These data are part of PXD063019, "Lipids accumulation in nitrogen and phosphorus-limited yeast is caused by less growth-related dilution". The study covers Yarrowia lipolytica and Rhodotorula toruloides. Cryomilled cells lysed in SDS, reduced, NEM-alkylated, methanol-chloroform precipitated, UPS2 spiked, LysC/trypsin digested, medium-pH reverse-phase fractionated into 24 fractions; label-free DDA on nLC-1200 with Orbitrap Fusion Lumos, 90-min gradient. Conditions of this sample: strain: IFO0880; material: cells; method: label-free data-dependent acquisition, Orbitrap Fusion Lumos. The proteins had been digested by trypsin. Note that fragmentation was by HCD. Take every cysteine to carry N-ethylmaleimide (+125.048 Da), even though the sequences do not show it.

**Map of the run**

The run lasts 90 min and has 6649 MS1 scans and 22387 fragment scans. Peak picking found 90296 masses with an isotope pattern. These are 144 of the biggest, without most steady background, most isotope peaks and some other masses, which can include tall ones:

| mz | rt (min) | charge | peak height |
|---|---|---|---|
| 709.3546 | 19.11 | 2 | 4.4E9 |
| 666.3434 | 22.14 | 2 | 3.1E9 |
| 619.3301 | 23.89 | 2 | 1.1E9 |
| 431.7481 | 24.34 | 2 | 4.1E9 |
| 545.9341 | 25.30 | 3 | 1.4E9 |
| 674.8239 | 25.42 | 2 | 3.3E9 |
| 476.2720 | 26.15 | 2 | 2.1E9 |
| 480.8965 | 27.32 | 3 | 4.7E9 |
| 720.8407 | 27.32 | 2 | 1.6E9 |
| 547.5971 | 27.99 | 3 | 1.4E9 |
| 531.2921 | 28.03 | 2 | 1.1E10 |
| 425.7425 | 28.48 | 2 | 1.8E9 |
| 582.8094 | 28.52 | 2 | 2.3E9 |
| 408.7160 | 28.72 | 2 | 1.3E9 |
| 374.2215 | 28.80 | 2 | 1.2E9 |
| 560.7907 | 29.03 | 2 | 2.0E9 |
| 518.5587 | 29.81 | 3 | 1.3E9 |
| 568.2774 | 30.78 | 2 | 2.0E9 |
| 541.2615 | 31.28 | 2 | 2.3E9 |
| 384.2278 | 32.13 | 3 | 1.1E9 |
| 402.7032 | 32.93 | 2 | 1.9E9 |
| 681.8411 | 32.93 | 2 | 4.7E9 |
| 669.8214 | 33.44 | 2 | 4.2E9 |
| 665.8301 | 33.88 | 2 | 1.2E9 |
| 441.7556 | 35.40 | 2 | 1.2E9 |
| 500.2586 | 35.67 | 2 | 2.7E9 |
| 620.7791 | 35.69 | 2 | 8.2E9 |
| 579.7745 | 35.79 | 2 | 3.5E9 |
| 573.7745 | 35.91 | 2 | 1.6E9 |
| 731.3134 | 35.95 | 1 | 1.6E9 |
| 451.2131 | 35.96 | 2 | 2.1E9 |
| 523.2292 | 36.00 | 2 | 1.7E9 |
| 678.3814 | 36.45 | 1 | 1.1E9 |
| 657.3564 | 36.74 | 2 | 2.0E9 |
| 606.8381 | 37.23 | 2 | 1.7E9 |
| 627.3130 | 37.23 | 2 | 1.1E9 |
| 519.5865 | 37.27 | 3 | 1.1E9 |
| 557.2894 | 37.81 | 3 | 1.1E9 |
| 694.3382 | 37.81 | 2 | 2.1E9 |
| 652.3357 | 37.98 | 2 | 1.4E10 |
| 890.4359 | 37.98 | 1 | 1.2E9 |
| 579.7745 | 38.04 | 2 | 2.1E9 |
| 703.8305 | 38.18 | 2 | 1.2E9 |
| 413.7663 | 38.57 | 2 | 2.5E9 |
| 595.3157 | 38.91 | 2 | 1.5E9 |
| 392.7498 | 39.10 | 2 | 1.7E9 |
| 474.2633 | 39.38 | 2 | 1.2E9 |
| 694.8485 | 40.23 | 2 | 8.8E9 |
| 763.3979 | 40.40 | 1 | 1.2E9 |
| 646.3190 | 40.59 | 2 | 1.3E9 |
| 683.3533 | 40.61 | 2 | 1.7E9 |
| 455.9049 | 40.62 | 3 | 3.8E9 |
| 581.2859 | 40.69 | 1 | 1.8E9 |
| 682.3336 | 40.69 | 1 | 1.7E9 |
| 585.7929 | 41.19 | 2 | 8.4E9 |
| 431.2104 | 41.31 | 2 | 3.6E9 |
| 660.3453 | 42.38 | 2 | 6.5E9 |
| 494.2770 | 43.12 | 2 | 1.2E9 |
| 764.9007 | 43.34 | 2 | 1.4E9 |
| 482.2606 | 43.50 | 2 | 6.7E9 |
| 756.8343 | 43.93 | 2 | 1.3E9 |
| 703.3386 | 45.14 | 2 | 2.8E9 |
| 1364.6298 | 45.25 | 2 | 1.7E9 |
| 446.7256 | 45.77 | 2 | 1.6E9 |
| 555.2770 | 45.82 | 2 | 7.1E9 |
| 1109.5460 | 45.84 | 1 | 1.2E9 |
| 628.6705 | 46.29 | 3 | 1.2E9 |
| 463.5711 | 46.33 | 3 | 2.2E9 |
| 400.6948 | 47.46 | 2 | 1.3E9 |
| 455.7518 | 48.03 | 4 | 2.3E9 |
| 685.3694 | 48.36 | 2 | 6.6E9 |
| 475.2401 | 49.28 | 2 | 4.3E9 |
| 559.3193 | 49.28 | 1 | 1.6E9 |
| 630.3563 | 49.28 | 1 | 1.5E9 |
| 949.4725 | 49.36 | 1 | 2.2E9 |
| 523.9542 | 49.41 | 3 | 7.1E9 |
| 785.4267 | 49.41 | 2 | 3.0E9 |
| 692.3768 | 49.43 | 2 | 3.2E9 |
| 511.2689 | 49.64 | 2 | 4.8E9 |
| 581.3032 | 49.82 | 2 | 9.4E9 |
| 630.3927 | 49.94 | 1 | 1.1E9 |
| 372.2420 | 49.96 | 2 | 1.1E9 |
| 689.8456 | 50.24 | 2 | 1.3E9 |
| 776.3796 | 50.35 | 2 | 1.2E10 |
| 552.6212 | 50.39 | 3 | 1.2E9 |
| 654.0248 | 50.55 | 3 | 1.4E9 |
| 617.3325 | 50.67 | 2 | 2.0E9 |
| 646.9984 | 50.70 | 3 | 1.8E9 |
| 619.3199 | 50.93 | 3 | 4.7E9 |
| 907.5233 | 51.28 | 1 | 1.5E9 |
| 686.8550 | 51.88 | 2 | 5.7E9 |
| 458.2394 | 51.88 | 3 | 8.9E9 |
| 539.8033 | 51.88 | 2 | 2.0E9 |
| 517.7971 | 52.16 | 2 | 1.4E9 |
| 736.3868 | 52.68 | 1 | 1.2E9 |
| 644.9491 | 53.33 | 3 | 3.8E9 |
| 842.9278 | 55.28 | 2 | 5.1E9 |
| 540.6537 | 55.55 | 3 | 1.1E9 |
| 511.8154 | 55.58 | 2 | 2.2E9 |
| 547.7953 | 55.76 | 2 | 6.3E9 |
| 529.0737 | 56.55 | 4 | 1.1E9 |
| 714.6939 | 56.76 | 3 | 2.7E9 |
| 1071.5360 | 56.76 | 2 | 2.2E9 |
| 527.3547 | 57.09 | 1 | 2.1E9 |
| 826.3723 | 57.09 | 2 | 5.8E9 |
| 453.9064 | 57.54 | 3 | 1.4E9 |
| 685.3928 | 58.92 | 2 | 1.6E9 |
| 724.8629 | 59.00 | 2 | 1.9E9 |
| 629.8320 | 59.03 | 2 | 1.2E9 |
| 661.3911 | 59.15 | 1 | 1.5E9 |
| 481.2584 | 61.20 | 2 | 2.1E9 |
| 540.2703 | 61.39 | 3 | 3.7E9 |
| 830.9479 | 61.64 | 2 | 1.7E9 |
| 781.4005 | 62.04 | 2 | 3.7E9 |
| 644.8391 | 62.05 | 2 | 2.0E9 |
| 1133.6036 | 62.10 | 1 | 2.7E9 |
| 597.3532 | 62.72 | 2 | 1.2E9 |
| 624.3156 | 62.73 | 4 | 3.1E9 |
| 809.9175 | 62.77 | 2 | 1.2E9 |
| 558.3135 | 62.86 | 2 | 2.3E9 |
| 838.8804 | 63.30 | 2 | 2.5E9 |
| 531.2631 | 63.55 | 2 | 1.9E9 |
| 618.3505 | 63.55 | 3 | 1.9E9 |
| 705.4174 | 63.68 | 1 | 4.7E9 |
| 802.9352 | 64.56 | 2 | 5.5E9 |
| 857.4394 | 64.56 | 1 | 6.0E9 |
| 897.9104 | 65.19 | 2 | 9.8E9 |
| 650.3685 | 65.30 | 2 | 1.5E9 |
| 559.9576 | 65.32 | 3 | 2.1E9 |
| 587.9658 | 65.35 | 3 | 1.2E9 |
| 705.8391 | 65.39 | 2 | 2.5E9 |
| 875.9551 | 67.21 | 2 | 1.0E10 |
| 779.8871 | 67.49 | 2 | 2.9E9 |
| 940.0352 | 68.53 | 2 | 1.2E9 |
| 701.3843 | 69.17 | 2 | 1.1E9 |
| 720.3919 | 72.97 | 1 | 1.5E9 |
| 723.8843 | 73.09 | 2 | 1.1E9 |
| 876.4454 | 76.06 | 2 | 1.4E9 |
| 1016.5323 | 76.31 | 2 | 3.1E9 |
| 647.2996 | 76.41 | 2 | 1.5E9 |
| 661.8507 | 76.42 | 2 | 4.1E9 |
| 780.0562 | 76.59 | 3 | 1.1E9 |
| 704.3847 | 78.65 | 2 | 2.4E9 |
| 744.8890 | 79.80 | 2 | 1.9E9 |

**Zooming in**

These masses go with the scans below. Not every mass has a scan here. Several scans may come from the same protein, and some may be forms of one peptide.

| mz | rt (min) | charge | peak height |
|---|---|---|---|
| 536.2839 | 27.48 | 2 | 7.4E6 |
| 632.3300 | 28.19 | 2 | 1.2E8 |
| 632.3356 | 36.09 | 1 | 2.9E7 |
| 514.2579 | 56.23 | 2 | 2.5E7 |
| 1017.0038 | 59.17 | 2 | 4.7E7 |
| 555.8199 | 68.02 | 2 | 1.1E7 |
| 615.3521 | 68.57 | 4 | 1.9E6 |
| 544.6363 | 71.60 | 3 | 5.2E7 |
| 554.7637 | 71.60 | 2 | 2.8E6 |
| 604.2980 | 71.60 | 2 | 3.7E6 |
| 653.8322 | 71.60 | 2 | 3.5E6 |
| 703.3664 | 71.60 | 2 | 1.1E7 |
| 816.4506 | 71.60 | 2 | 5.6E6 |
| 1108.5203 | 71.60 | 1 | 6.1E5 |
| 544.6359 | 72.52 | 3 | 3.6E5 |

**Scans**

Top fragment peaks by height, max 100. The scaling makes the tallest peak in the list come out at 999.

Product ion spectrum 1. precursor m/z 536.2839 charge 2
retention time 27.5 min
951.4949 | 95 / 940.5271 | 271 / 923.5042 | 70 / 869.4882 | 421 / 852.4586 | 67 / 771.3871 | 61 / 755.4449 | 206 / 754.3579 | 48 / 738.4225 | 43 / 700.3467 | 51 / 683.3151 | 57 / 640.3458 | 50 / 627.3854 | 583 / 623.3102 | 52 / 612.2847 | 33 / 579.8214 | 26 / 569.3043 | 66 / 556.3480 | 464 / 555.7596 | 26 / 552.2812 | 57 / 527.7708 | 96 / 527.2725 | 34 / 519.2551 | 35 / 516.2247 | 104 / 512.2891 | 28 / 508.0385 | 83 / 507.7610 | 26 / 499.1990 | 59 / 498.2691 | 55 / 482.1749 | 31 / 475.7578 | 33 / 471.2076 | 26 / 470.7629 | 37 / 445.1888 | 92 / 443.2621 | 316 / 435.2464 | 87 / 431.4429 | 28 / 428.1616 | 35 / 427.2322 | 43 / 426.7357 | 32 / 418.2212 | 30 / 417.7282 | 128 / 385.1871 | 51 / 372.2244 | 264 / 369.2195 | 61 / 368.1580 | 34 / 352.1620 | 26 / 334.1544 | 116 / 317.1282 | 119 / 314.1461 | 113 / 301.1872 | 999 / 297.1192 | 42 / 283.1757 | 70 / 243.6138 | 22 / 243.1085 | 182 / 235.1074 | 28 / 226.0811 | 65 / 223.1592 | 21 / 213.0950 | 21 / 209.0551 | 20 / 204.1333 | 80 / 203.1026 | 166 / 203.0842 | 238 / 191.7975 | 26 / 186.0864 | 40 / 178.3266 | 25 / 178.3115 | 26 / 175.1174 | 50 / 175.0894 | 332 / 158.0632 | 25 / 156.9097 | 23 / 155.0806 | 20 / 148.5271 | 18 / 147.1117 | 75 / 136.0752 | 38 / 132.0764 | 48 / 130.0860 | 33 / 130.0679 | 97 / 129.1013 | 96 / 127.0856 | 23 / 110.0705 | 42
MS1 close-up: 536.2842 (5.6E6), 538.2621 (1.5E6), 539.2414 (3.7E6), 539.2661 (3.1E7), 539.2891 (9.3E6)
Rank 1: MANQALAAPGK
Estimated probability: 99%
Fragment annotation: int PG-CO 127.0856; y1-H2O 129.1013; y1-NH3 130.0860; y1 147.1117; int PG 155.0806; a2 175.0894; int AN 186.0864; b2 203.0842; y2 204.1333; int NQ 243.1085; y3-H2O 283.1757; y3 301.1872; int ANQ 314.1461; b3 317.1282; y4 372.2244; int ANQA 385.1871; y9-NH3²⁺ 426.7357; int NQAL 427.2322; b4-NH3 428.1616; y9²⁺ 435.2464; y5 443.2621; b4 445.1888; y10²⁺ 470.7629; b5-NH3 499.1990; b5 516.2247; precursor-H2O²⁺ 527.2725; precursor-NH3²⁺ 527.7708; y6 556.3480; b6-NH3 612.2847; y7 627.3854; b7-NH3 683.3151; b7 700.3467; y8-NH3 738.4225; b8-NH3 754.3579; y8 755.4449; b8 771.3871; y9-NH3 852.4586; y9 869.4882; y10-NH3 923.5042; y10 940.5271

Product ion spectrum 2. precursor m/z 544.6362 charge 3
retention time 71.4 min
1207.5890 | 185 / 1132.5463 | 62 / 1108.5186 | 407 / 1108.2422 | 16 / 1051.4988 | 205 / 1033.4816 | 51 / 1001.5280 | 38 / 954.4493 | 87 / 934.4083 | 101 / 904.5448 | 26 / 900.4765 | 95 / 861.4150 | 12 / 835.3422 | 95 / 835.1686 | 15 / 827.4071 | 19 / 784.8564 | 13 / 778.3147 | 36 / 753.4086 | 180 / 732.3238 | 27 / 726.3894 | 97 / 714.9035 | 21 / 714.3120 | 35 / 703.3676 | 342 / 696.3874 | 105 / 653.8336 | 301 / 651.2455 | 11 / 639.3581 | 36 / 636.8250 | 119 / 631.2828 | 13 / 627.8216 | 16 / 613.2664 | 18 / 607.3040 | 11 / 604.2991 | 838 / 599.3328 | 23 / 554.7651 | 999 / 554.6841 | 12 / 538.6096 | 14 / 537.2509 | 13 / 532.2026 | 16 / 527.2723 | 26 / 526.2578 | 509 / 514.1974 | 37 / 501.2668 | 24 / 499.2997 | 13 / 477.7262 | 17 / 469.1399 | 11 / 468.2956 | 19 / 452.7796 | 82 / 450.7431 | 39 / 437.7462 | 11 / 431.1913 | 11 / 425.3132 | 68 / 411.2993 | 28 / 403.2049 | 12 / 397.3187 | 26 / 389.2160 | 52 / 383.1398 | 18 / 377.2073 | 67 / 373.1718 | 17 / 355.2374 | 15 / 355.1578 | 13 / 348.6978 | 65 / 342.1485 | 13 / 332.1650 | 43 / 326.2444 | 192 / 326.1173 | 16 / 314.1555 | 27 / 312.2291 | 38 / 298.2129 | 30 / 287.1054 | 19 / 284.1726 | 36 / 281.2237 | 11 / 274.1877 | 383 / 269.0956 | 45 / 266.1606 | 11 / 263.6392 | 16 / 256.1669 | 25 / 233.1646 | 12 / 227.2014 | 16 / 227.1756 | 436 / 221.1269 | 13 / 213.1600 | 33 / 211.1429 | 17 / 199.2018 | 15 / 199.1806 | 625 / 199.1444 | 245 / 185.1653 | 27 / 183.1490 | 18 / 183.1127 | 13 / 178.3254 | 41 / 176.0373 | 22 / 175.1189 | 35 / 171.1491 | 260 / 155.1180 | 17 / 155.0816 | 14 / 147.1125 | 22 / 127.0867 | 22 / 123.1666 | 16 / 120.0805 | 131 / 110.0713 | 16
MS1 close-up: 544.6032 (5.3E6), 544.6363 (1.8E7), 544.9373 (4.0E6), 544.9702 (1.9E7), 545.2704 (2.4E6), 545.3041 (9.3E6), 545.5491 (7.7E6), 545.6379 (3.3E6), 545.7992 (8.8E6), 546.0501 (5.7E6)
Rank 1: LIVVVGPCSIHDVR
Estimated probability: 99%
Fragment annotation: H immonium 110.0713; int GP-CO 127.0867; int GP 155.0816; int VV-CO 171.1491; y1 175.1189; int IV-CO 185.1653; int VV 199.1444; a2 199.1806; int IV 213.1600; b2 227.1756; int VVG 256.1669; y4²⁺ 263.6392; y2 274.1877; int VVV 298.2129; int IVV 312.2291; int PC 326.1173; b3 326.2444; int VVVG 355.2374; int GPC 383.1398; y3 389.2160; a4 397.3187; int IVVV 411.2993; b4 425.3132; y7²⁺ 477.7262; y8²⁺ 526.2578; y9²⁺ 554.7651; y10²⁺ 604.2991; y5 639.3581; y11²⁺ 653.8336; y12²⁺ 703.3676; y6 726.3894; int PCSIHD 778.3147; y7 954.4493; y8-H2O 1033.4816; y8 1051.4988; y9 1108.5186; y10 1207.5890

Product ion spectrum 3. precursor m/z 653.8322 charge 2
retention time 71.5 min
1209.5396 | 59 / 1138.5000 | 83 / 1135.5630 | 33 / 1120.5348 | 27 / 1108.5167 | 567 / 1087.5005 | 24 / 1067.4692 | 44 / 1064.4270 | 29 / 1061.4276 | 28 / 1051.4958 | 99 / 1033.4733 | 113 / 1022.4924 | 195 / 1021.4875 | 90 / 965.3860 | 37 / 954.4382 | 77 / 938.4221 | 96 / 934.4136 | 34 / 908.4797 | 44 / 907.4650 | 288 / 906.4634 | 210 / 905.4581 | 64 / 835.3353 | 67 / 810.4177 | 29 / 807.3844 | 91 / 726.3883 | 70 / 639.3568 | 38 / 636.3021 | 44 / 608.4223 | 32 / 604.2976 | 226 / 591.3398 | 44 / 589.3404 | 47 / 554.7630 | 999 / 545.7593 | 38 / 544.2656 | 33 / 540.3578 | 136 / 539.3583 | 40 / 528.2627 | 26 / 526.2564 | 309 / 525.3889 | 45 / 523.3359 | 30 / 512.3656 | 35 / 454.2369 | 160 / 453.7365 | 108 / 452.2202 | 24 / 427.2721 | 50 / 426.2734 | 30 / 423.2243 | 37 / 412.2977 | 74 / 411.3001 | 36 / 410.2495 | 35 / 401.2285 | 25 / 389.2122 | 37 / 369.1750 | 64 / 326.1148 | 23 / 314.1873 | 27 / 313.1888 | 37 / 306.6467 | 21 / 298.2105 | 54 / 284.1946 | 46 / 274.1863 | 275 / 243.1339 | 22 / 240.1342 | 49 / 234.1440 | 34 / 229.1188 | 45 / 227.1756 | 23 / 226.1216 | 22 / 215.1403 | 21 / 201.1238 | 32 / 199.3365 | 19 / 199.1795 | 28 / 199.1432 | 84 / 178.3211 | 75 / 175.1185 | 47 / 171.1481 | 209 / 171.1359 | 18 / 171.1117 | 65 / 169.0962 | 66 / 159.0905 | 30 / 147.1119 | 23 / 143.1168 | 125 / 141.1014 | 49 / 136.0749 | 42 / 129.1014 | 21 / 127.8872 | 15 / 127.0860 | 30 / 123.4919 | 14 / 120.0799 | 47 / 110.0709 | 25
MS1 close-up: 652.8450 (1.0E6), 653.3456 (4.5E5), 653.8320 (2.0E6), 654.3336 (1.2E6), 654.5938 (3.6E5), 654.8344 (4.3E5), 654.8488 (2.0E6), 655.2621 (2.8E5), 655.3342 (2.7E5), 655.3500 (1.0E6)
Against scan 2, the neutral mass is about 325.24 Da lighter. The two peak together, so the shorter may have broken off the longer in the ion source. Shared peaks include that scan's y5, y6, y7, y8, y8²⁺, y9, y9²⁺ and y10²⁺.
Rank 1: VVGPCSIHDVR
Estimated probability: 99%
Fragment annotation: H immonium 110.0709; a2 171.1481; y1 175.1185; b2 199.1432; int SI 201.1238; y2 274.1863; int PC 326.1148; y3 389.2122; y8²⁺ 526.2564; y9-H2O²⁺ 545.7593; y9²⁺ 554.7630; y10²⁺ 604.2976; y5 639.3568; y6 726.3883; y7 954.4382; b9 1033.4733; y8 1051.4958; y9 1108.5167

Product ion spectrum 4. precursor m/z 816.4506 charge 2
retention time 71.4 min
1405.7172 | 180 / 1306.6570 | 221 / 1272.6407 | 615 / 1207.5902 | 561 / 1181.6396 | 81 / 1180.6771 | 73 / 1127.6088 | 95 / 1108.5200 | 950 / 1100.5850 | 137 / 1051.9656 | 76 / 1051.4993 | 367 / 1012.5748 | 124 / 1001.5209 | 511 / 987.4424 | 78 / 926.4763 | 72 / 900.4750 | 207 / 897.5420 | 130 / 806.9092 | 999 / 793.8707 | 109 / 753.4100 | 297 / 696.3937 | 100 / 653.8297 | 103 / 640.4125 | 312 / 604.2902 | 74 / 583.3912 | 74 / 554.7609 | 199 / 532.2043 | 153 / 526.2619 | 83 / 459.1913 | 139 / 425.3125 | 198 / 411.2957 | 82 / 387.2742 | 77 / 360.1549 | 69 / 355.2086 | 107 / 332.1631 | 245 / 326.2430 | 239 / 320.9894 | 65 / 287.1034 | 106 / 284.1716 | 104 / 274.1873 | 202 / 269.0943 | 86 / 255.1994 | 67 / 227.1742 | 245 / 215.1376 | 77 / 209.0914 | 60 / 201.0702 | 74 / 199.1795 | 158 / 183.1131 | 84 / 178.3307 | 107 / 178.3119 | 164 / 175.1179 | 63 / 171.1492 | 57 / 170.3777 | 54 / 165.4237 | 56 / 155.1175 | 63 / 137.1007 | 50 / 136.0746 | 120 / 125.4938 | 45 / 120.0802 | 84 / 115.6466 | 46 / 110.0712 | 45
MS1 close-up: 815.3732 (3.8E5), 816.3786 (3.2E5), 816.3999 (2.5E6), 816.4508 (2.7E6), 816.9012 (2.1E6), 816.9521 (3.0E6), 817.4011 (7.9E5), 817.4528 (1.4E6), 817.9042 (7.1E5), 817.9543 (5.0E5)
The same neutral mass as scan 2, in a different charge state and at about the same time. Shared peaks include that scan's y2, y8, y8²⁺, y9, y9²⁺, y10, y10²⁺ and y11²⁺.
Rank 1: LIVVVGPCSIHDVR
Estimated probability: 99%
Fragment annotation: H immonium 110.0712; y1 175.1179; a2 199.1795; b2 227.1742; y2 274.1873; b3 326.2430; int IVVV 411.2957; b4 425.3125; y8²⁺ 526.2619; y9²⁺ 554.7609; y10²⁺ 604.2902; y11²⁺ 653.8297; y8 1051.4993; y9 1108.5200; y10 1207.5902; y11 1306.6570; y12 1405.7172

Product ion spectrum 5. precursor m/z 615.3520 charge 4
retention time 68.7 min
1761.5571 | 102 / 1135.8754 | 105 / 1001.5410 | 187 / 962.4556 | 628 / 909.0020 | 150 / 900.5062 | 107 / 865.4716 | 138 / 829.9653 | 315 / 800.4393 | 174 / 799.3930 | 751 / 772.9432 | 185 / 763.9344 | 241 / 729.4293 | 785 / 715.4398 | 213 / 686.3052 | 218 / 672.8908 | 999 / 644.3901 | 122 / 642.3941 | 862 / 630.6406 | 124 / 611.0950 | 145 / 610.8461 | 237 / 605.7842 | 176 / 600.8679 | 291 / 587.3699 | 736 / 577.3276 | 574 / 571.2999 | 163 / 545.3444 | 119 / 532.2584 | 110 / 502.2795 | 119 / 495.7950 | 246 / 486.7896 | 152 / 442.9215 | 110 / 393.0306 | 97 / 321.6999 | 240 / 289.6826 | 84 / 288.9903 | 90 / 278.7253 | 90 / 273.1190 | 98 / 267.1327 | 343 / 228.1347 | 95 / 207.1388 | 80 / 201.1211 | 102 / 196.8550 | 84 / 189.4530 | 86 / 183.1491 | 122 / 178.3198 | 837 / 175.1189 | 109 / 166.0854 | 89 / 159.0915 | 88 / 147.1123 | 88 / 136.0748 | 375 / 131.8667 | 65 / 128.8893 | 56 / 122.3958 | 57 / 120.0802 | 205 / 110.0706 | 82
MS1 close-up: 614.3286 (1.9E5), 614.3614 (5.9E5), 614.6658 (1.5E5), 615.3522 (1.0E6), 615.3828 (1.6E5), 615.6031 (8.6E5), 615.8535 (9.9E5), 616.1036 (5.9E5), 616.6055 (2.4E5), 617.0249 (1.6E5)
Rank 1: RRPPPSVLSPLSGLSNASPAVSLR
Estimated probability: 90%
Fragment annotation: y1 175.1189; int SNA 273.1190; y6²⁺ 321.6999; b9-H2O²⁺ 486.7896; b9²⁺ 495.7950; y5 545.3444; b17³⁺ 577.3276; b11²⁺ 600.8679; precursor-H2O⁴⁺ 610.8461; precursor-NH3⁴⁺ 611.0950; y6 642.3941; b12²⁺ 644.3901; b13²⁺ 672.8908; y7 729.4293; b15-H2O²⁺ 763.9344; b15²⁺ 772.9432; b16²⁺ 829.9653; b18-NH3²⁺ 900.5062; b18²⁺ 909.0020; y10 1001.5410

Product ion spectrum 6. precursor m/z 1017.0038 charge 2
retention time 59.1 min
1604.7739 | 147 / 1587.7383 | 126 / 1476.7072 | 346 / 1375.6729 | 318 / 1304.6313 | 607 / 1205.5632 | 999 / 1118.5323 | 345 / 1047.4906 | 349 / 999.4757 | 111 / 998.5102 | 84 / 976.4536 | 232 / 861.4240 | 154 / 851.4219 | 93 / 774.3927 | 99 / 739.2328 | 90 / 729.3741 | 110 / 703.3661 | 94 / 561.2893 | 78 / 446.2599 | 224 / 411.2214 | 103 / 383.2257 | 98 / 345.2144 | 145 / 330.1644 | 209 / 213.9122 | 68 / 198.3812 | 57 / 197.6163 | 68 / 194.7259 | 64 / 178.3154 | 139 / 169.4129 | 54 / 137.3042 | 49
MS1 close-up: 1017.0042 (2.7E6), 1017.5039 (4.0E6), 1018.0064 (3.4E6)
Rank 1: LDTVQTAVSAADSAAADTPTK
Estimated probability: 99%
Fragment annotation: b3 330.1644; y3 345.2144; b4-H2O 411.2214; y4 446.2599; y5 561.2893; y7 703.3661; b7 729.3741; y8 774.3927; y9 861.4240; y10 976.4536; y11 1047.4906; y12 1118.5323; y13 1205.5632; y14 1304.6313; y15 1375.6729; y16 1476.7072; b17 1587.7383; y17 1604.7739

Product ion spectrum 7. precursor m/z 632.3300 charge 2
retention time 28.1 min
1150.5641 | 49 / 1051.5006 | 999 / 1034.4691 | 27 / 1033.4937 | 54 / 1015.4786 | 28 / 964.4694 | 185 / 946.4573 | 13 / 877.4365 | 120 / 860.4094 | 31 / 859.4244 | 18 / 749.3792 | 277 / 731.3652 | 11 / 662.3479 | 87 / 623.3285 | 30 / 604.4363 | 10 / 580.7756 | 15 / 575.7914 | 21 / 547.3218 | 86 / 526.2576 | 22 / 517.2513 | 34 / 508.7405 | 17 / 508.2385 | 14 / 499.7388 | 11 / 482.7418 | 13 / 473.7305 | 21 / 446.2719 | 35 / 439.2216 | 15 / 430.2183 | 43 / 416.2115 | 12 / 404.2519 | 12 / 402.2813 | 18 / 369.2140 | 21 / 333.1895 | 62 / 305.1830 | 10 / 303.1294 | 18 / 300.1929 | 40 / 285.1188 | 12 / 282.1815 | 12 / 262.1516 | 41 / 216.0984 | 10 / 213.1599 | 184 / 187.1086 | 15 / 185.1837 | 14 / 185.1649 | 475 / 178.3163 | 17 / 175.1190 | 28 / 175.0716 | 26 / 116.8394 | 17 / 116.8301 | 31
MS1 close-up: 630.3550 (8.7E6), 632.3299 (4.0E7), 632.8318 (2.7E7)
Rank 1: LVSSQSDTLASR
Estimated probability: 99%
Fragment annotation: int SS 175.0716; y1 175.1190; a2 185.1649; int VS 187.1086; b2 213.1599; int SQ 216.0984; y2 262.1516; b3-H2O 282.1815; int SSQ-H2O 285.1188; b3 300.1929; int SSQ 303.1294; y3 333.1895; b4-H2O 369.2140; y8-H2O²⁺ 430.2183; y8²⁺ 439.2216; y4 446.2719; y9-H2O²⁺ 473.7305; y9²⁺ 482.7418; y10-H2O²⁺ 517.2513; y10²⁺ 526.2576; y5 547.3218; y11²⁺ 575.7914; precursor-H2O²⁺ 623.3285; y6 662.3479; y7-H2O 731.3652; y7 749.3792; y8-H2O 859.4244; y8-NH3 860.4094; y8 877.4365; y9-H2O 946.4573; y9 964.4694; y10-H2O 1033.4937; y10-NH3 1034.4691; y10 1051.5006; y11 1150.5641

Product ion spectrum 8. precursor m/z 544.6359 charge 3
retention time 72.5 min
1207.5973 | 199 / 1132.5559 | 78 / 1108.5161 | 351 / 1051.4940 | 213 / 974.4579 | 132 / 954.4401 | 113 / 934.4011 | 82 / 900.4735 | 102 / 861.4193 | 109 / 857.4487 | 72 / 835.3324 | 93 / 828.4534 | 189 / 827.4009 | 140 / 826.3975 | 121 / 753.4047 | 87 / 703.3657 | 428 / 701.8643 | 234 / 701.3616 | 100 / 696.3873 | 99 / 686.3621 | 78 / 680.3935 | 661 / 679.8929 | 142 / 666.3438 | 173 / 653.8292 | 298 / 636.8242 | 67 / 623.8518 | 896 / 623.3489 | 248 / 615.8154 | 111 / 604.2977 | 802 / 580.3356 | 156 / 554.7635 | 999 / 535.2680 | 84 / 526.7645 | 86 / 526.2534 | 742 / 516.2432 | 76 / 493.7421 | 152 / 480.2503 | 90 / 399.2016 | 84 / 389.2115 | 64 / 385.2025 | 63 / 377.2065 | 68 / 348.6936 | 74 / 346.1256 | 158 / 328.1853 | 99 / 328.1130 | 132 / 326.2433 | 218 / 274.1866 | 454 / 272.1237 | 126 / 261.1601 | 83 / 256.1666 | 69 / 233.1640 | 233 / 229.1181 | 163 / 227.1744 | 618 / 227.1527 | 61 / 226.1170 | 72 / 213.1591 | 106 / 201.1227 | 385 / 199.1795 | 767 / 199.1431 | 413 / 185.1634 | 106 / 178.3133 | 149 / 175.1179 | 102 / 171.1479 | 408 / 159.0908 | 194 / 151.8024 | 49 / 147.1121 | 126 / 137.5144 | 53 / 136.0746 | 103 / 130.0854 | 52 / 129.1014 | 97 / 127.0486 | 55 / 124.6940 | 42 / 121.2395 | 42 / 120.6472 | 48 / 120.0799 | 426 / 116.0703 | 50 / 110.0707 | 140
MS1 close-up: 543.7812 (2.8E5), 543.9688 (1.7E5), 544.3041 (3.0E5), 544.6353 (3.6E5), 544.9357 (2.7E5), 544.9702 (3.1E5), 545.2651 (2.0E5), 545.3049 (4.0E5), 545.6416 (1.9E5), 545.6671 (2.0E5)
Same neutral mass as scan 4, in a different charge state. Recurring here: scan 4's y2, y8, y8²⁺, y9, y9²⁺, y10, y10²⁺ and y11²⁺.
Rank 1: LIVVVGPCSIHDVR
Estimated probability: 99%
Fragment annotation: H immonium 110.0707; int VV-CO 171.1479; y1 175.1179; int IV-CO 185.1634; int VV 199.1431; a2 199.1795; int SI 201.1227; int IV 213.1591; b2 227.1744; int VVG 256.1666; y2 274.1866; b3 326.2433; y3 389.2115; y8²⁺ 526.2534; y9²⁺ 554.7635; y10²⁺ 604.2977; y11²⁺ 653.8292; y12²⁺ 703.3657; y7 954.4401; y8 1051.4940; y9 1108.5161; y10 1207.5973

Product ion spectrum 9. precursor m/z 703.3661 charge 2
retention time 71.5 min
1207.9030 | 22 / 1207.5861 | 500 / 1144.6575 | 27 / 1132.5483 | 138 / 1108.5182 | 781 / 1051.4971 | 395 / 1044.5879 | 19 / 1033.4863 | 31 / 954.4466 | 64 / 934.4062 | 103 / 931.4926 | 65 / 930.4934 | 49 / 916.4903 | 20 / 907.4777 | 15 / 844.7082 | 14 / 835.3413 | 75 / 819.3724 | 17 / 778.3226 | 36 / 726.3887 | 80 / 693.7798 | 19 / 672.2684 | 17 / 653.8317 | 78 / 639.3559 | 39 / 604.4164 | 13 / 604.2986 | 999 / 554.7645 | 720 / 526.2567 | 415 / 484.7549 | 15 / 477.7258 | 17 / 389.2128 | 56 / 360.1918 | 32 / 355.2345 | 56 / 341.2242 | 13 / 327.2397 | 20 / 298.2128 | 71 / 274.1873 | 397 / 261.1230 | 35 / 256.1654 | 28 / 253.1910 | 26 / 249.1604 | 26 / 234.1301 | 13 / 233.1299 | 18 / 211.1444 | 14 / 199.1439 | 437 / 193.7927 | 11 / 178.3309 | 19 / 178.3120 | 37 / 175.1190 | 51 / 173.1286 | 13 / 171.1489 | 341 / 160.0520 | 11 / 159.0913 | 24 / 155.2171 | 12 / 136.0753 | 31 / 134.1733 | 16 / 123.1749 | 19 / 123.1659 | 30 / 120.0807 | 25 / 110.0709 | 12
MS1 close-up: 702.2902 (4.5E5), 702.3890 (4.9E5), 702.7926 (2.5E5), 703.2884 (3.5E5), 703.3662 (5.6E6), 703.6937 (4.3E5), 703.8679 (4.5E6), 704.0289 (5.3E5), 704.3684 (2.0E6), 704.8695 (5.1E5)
Compared with scan 3, the neutral mass is about 99.07 Da heavier. The two peak together, so the shorter may have broken off the longer in the ion source. Shared peaks include that scan's y5, y6, y7, y8, y8²⁺, y9, y9²⁺ and y10²⁺. Moved by the same mass: that scan's b9 to 1132.5483 (b10 here).
Rank 1: VVVGPCSIHDVR
Estimated probability: 99%
Fragment annotation: H immonium 110.0709; a2 171.1489; y1 175.1190; b2 199.1439; int VVG 256.1654; y2 274.1873; b3 298.2128; a4 327.2397; b4 355.2345; y3 389.2128; y7²⁺ 477.7258; y8²⁺ 526.2567; y9²⁺ 554.7645; y10²⁺ 604.2986; y5 639.3559; y11²⁺ 653.8317; y6 726.3887; int PCSIHD 778.3226; y7 954.4466; y8-H2O 1033.4863; y8 1051.4971; y9 1108.5182; b10 1132.5483; y10 1207.5861

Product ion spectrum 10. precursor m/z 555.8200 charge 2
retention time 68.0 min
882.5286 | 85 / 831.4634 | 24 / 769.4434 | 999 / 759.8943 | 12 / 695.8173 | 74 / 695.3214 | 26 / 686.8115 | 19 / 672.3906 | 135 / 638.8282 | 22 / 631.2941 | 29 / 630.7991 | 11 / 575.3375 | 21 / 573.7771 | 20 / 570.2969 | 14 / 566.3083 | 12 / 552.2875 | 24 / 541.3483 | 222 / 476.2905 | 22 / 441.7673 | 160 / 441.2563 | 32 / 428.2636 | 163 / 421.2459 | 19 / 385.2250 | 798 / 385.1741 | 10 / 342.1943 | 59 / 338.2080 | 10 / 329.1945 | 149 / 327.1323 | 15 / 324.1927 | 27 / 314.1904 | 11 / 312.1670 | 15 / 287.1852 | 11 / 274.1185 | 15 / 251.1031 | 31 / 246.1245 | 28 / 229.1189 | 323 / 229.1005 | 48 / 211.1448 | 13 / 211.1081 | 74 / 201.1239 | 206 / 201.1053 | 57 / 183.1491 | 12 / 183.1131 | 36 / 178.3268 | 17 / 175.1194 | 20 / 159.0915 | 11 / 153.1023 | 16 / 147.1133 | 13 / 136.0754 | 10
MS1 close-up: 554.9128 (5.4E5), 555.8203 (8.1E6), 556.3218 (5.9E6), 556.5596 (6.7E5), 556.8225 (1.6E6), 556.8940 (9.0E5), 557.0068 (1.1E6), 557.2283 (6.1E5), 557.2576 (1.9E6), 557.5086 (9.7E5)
Rank 1: EVLPMIVPGR
Estimated probability: 99%
Fragment annotation: y1 175.1194; int LP-CO 183.1491; int PM-CO 201.1053; a2 201.1239; b2-H2O 211.1081; int LP 211.1448; int PM 229.1005; b2 229.1189; y3-NH3 312.1670; b3-H2O 324.1927; y3 329.1945; y7²⁺ 385.2250; b4-H2O 421.2459; y4 428.2636; int VLPM 441.2563; y8²⁺ 441.7673; y5 541.3483; b5-H2O 552.2875; b5 570.2969; y6 672.3906; y7 769.4434; y8 882.5286

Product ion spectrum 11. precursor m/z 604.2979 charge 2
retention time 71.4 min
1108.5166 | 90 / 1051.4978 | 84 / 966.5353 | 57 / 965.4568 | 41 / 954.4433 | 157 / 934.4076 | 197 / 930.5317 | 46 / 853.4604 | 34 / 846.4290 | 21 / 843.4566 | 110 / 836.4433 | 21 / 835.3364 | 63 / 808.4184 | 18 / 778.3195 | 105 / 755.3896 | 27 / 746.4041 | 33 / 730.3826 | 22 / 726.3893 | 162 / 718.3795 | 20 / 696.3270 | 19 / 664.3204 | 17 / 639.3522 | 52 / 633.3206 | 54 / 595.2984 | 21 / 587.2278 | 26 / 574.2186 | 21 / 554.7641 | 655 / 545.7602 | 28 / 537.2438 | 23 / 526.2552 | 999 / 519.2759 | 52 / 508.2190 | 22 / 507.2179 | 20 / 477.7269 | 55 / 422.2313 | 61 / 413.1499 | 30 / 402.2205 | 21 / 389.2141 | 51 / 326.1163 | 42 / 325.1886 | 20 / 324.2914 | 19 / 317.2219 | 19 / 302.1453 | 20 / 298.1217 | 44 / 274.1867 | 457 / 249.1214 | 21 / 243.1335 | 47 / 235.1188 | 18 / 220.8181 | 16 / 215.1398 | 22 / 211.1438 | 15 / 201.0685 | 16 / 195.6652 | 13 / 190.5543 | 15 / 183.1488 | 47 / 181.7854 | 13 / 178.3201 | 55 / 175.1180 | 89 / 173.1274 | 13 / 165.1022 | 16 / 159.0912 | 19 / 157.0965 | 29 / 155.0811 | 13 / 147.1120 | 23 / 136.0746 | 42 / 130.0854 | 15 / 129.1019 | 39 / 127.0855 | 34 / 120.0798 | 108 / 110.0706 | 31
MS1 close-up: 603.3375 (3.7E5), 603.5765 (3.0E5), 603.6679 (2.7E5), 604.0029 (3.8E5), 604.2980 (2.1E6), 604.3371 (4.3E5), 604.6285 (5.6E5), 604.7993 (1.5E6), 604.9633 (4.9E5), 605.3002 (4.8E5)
Against scan 3, the neutral mass is about 99.07 Da lighter. The two peak together, so the shorter may have broken off the longer in the ion source. Shared peaks include scan 3's y3, y5, y6, y7, y8, y8²⁺, y9 and y9²⁺. Moved by the same mass: scan 3's b9 to 934.4076 (b8 here).
Rank 1: VGPCSIHDVR
Estimated probability: 99%
Fragment annotation: H immonium 110.0706; int GP-CO 127.0855; a2 129.1019; int GP 155.0811; b2 157.0965; y1 175.1180; y2 274.1867; int PC-CO 298.1217; int PC 326.1163; y3 389.2141; int PCS 413.1499; y7²⁺ 477.7269; y8²⁺ 526.2552; y9-H2O²⁺ 545.7602; y9²⁺ 554.7641; precursor-H2O²⁺ 595.2984; y5 639.3522; y6 726.3893; int PCSIHD 778.3195; b8 934.4076; y7 954.4433; y8 1051.4978; y9 1108.5166

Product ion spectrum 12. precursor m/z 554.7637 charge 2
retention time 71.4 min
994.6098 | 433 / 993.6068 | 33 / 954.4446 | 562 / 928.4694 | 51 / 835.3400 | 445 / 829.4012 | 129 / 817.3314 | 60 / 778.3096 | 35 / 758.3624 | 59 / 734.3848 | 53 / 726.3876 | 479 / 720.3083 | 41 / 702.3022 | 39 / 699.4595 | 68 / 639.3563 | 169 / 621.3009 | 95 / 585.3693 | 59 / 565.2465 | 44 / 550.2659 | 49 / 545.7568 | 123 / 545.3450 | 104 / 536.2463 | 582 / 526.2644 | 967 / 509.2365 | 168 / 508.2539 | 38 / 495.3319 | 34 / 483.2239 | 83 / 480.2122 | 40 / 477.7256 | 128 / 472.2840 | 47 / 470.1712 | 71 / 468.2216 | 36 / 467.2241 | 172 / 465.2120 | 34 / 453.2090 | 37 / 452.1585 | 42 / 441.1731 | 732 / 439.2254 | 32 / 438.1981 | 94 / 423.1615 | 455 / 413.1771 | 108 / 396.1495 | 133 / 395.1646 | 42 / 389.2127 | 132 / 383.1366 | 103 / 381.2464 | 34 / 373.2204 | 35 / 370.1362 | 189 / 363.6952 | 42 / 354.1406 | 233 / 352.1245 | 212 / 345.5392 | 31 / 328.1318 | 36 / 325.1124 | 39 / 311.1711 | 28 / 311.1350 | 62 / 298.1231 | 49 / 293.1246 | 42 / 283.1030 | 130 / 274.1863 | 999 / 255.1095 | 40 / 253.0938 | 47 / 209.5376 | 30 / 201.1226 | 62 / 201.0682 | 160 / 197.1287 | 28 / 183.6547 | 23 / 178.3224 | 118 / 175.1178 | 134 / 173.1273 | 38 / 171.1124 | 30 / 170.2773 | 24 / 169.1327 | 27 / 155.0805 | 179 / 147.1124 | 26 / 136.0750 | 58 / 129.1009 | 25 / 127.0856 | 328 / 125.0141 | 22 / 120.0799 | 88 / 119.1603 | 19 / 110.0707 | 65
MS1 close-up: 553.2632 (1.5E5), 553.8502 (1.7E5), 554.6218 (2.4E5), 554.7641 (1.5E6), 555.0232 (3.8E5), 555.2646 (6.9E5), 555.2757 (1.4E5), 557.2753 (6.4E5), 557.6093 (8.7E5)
Compared with scan 11, the neutral mass is about 99.07 Da lighter. The two peak together, so the shorter may have broken off the longer in the ion source. Recurring here: that scan's y1, y2, y3, y5, y6, y7 and y7²⁺. Shifted by that mass: scan 11's b8 to 835.3400 (b7 here).
Rank 1: GPCSIHDVR
Estimated probability: 99%
Fragment annotation: H immonium 110.0707; a2 127.0856; b2 155.0805; int SI-CO 173.1273; y1 175.1178; int SI 201.1226; int HD 253.0938; y2 274.1863; y5-H2O²⁺ 311.1711; y6²⁺ 363.6952; b3 383.1366; y3 389.2127; b4-H2O 452.1585; int SIHD 453.2090; b4 470.1712; y7²⁺ 477.7256; y4-H2O 508.2539; y4 526.2644; precursor-H2O²⁺ 545.7568; b5-H2O 565.2465; y5 639.3563; b6-H2O 702.3022; b6 720.3083; y6 726.3876; b7-H2O 817.3314; b7 835.3400; y7 954.4446

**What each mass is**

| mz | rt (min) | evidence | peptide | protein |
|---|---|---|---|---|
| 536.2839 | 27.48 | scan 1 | MANQALAAPGK | tRNA (guanine(10)-N(2))-methyltransferase (A0A2T0AAF0) |
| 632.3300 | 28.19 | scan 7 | LVSSQSDTLASR | Conserved oligomeric Golgi complex subunit 1 (A0A0K3CHF3) |
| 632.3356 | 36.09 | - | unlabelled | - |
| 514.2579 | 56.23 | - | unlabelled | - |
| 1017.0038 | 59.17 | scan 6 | LDTVQTAVSAADSAAADTPTK | Conserved oligomeric Golgi complex subunit 1 (A0A0K3CHF3) |
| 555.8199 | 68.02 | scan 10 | EVLPMIVPGR | tRNA (guanine(10)-N(2))-methyltransferase (A0A2T0AAF0) |
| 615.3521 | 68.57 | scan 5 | RRPPPSVLSPLSGLSNASPAVSLR | Conserved oligomeric Golgi complex subunit 1 (A0A0K3CHF3) |
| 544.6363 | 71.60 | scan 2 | LIVVVGPCSIHDVR | 3-deoxy-7-phosphoheptulonate synthase (A0A2T0AFG1) |
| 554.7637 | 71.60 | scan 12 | GPCSIHDVR | 3-deoxy-7-phosphoheptulonate synthase (A0A2T0AFG1) |
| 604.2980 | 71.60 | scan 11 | VGPCSIHDVR | 3-deoxy-7-phosphoheptulonate synthase (A0A2T0AFG1) |
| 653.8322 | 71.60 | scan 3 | VVGPCSIHDVR | 3-deoxy-7-phosphoheptulonate synthase (A0A2T0AFG1) |
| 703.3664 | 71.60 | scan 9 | VVVGPCSIHDVR | 3-deoxy-7-phosphoheptulonate synthase (A0A2T0AFG1) |
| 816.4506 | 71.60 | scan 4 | LIVVVGPCSIHDVR | 3-deoxy-7-phosphoheptulonate synthase (A0A2T0AFG1) |
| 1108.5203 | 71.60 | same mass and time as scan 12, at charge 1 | GPCSIHDVR | 3-deoxy-7-phosphoheptulonate synthase (A0A2T0AFG1) |
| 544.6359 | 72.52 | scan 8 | LIVVVGPCSIHDVR | 3-deoxy-7-phosphoheptulonate synthase (A0A2T0AFG1) |

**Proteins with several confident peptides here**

- Scans 1 and 10: 2 peptides of tRNA (guanine(10)-N(2))-methyltransferase (AAT19DRAFT_13997, A0A2T0AAF0). These scans cover residues 247-257 and 355-364 of its 534 residues.
- Scans 2, 3, 4, 8, 9, 11 and 12: 5 peptides of 3-deoxy-7-phosphoheptulonate synthase (AAT19DRAFT_12155, A0A2T0AFG1). These scans cover residues 67-80 of its 409 residues.
- Scans 5, 6 and 7: 3 peptides of Conserved oligomeric Golgi complex subunit 1 (FGENESH: predicted gene_7.288, A0A0K3CHF3). These scans cover residues 29-52, 197-217 and 924-935 of its 1020 residues.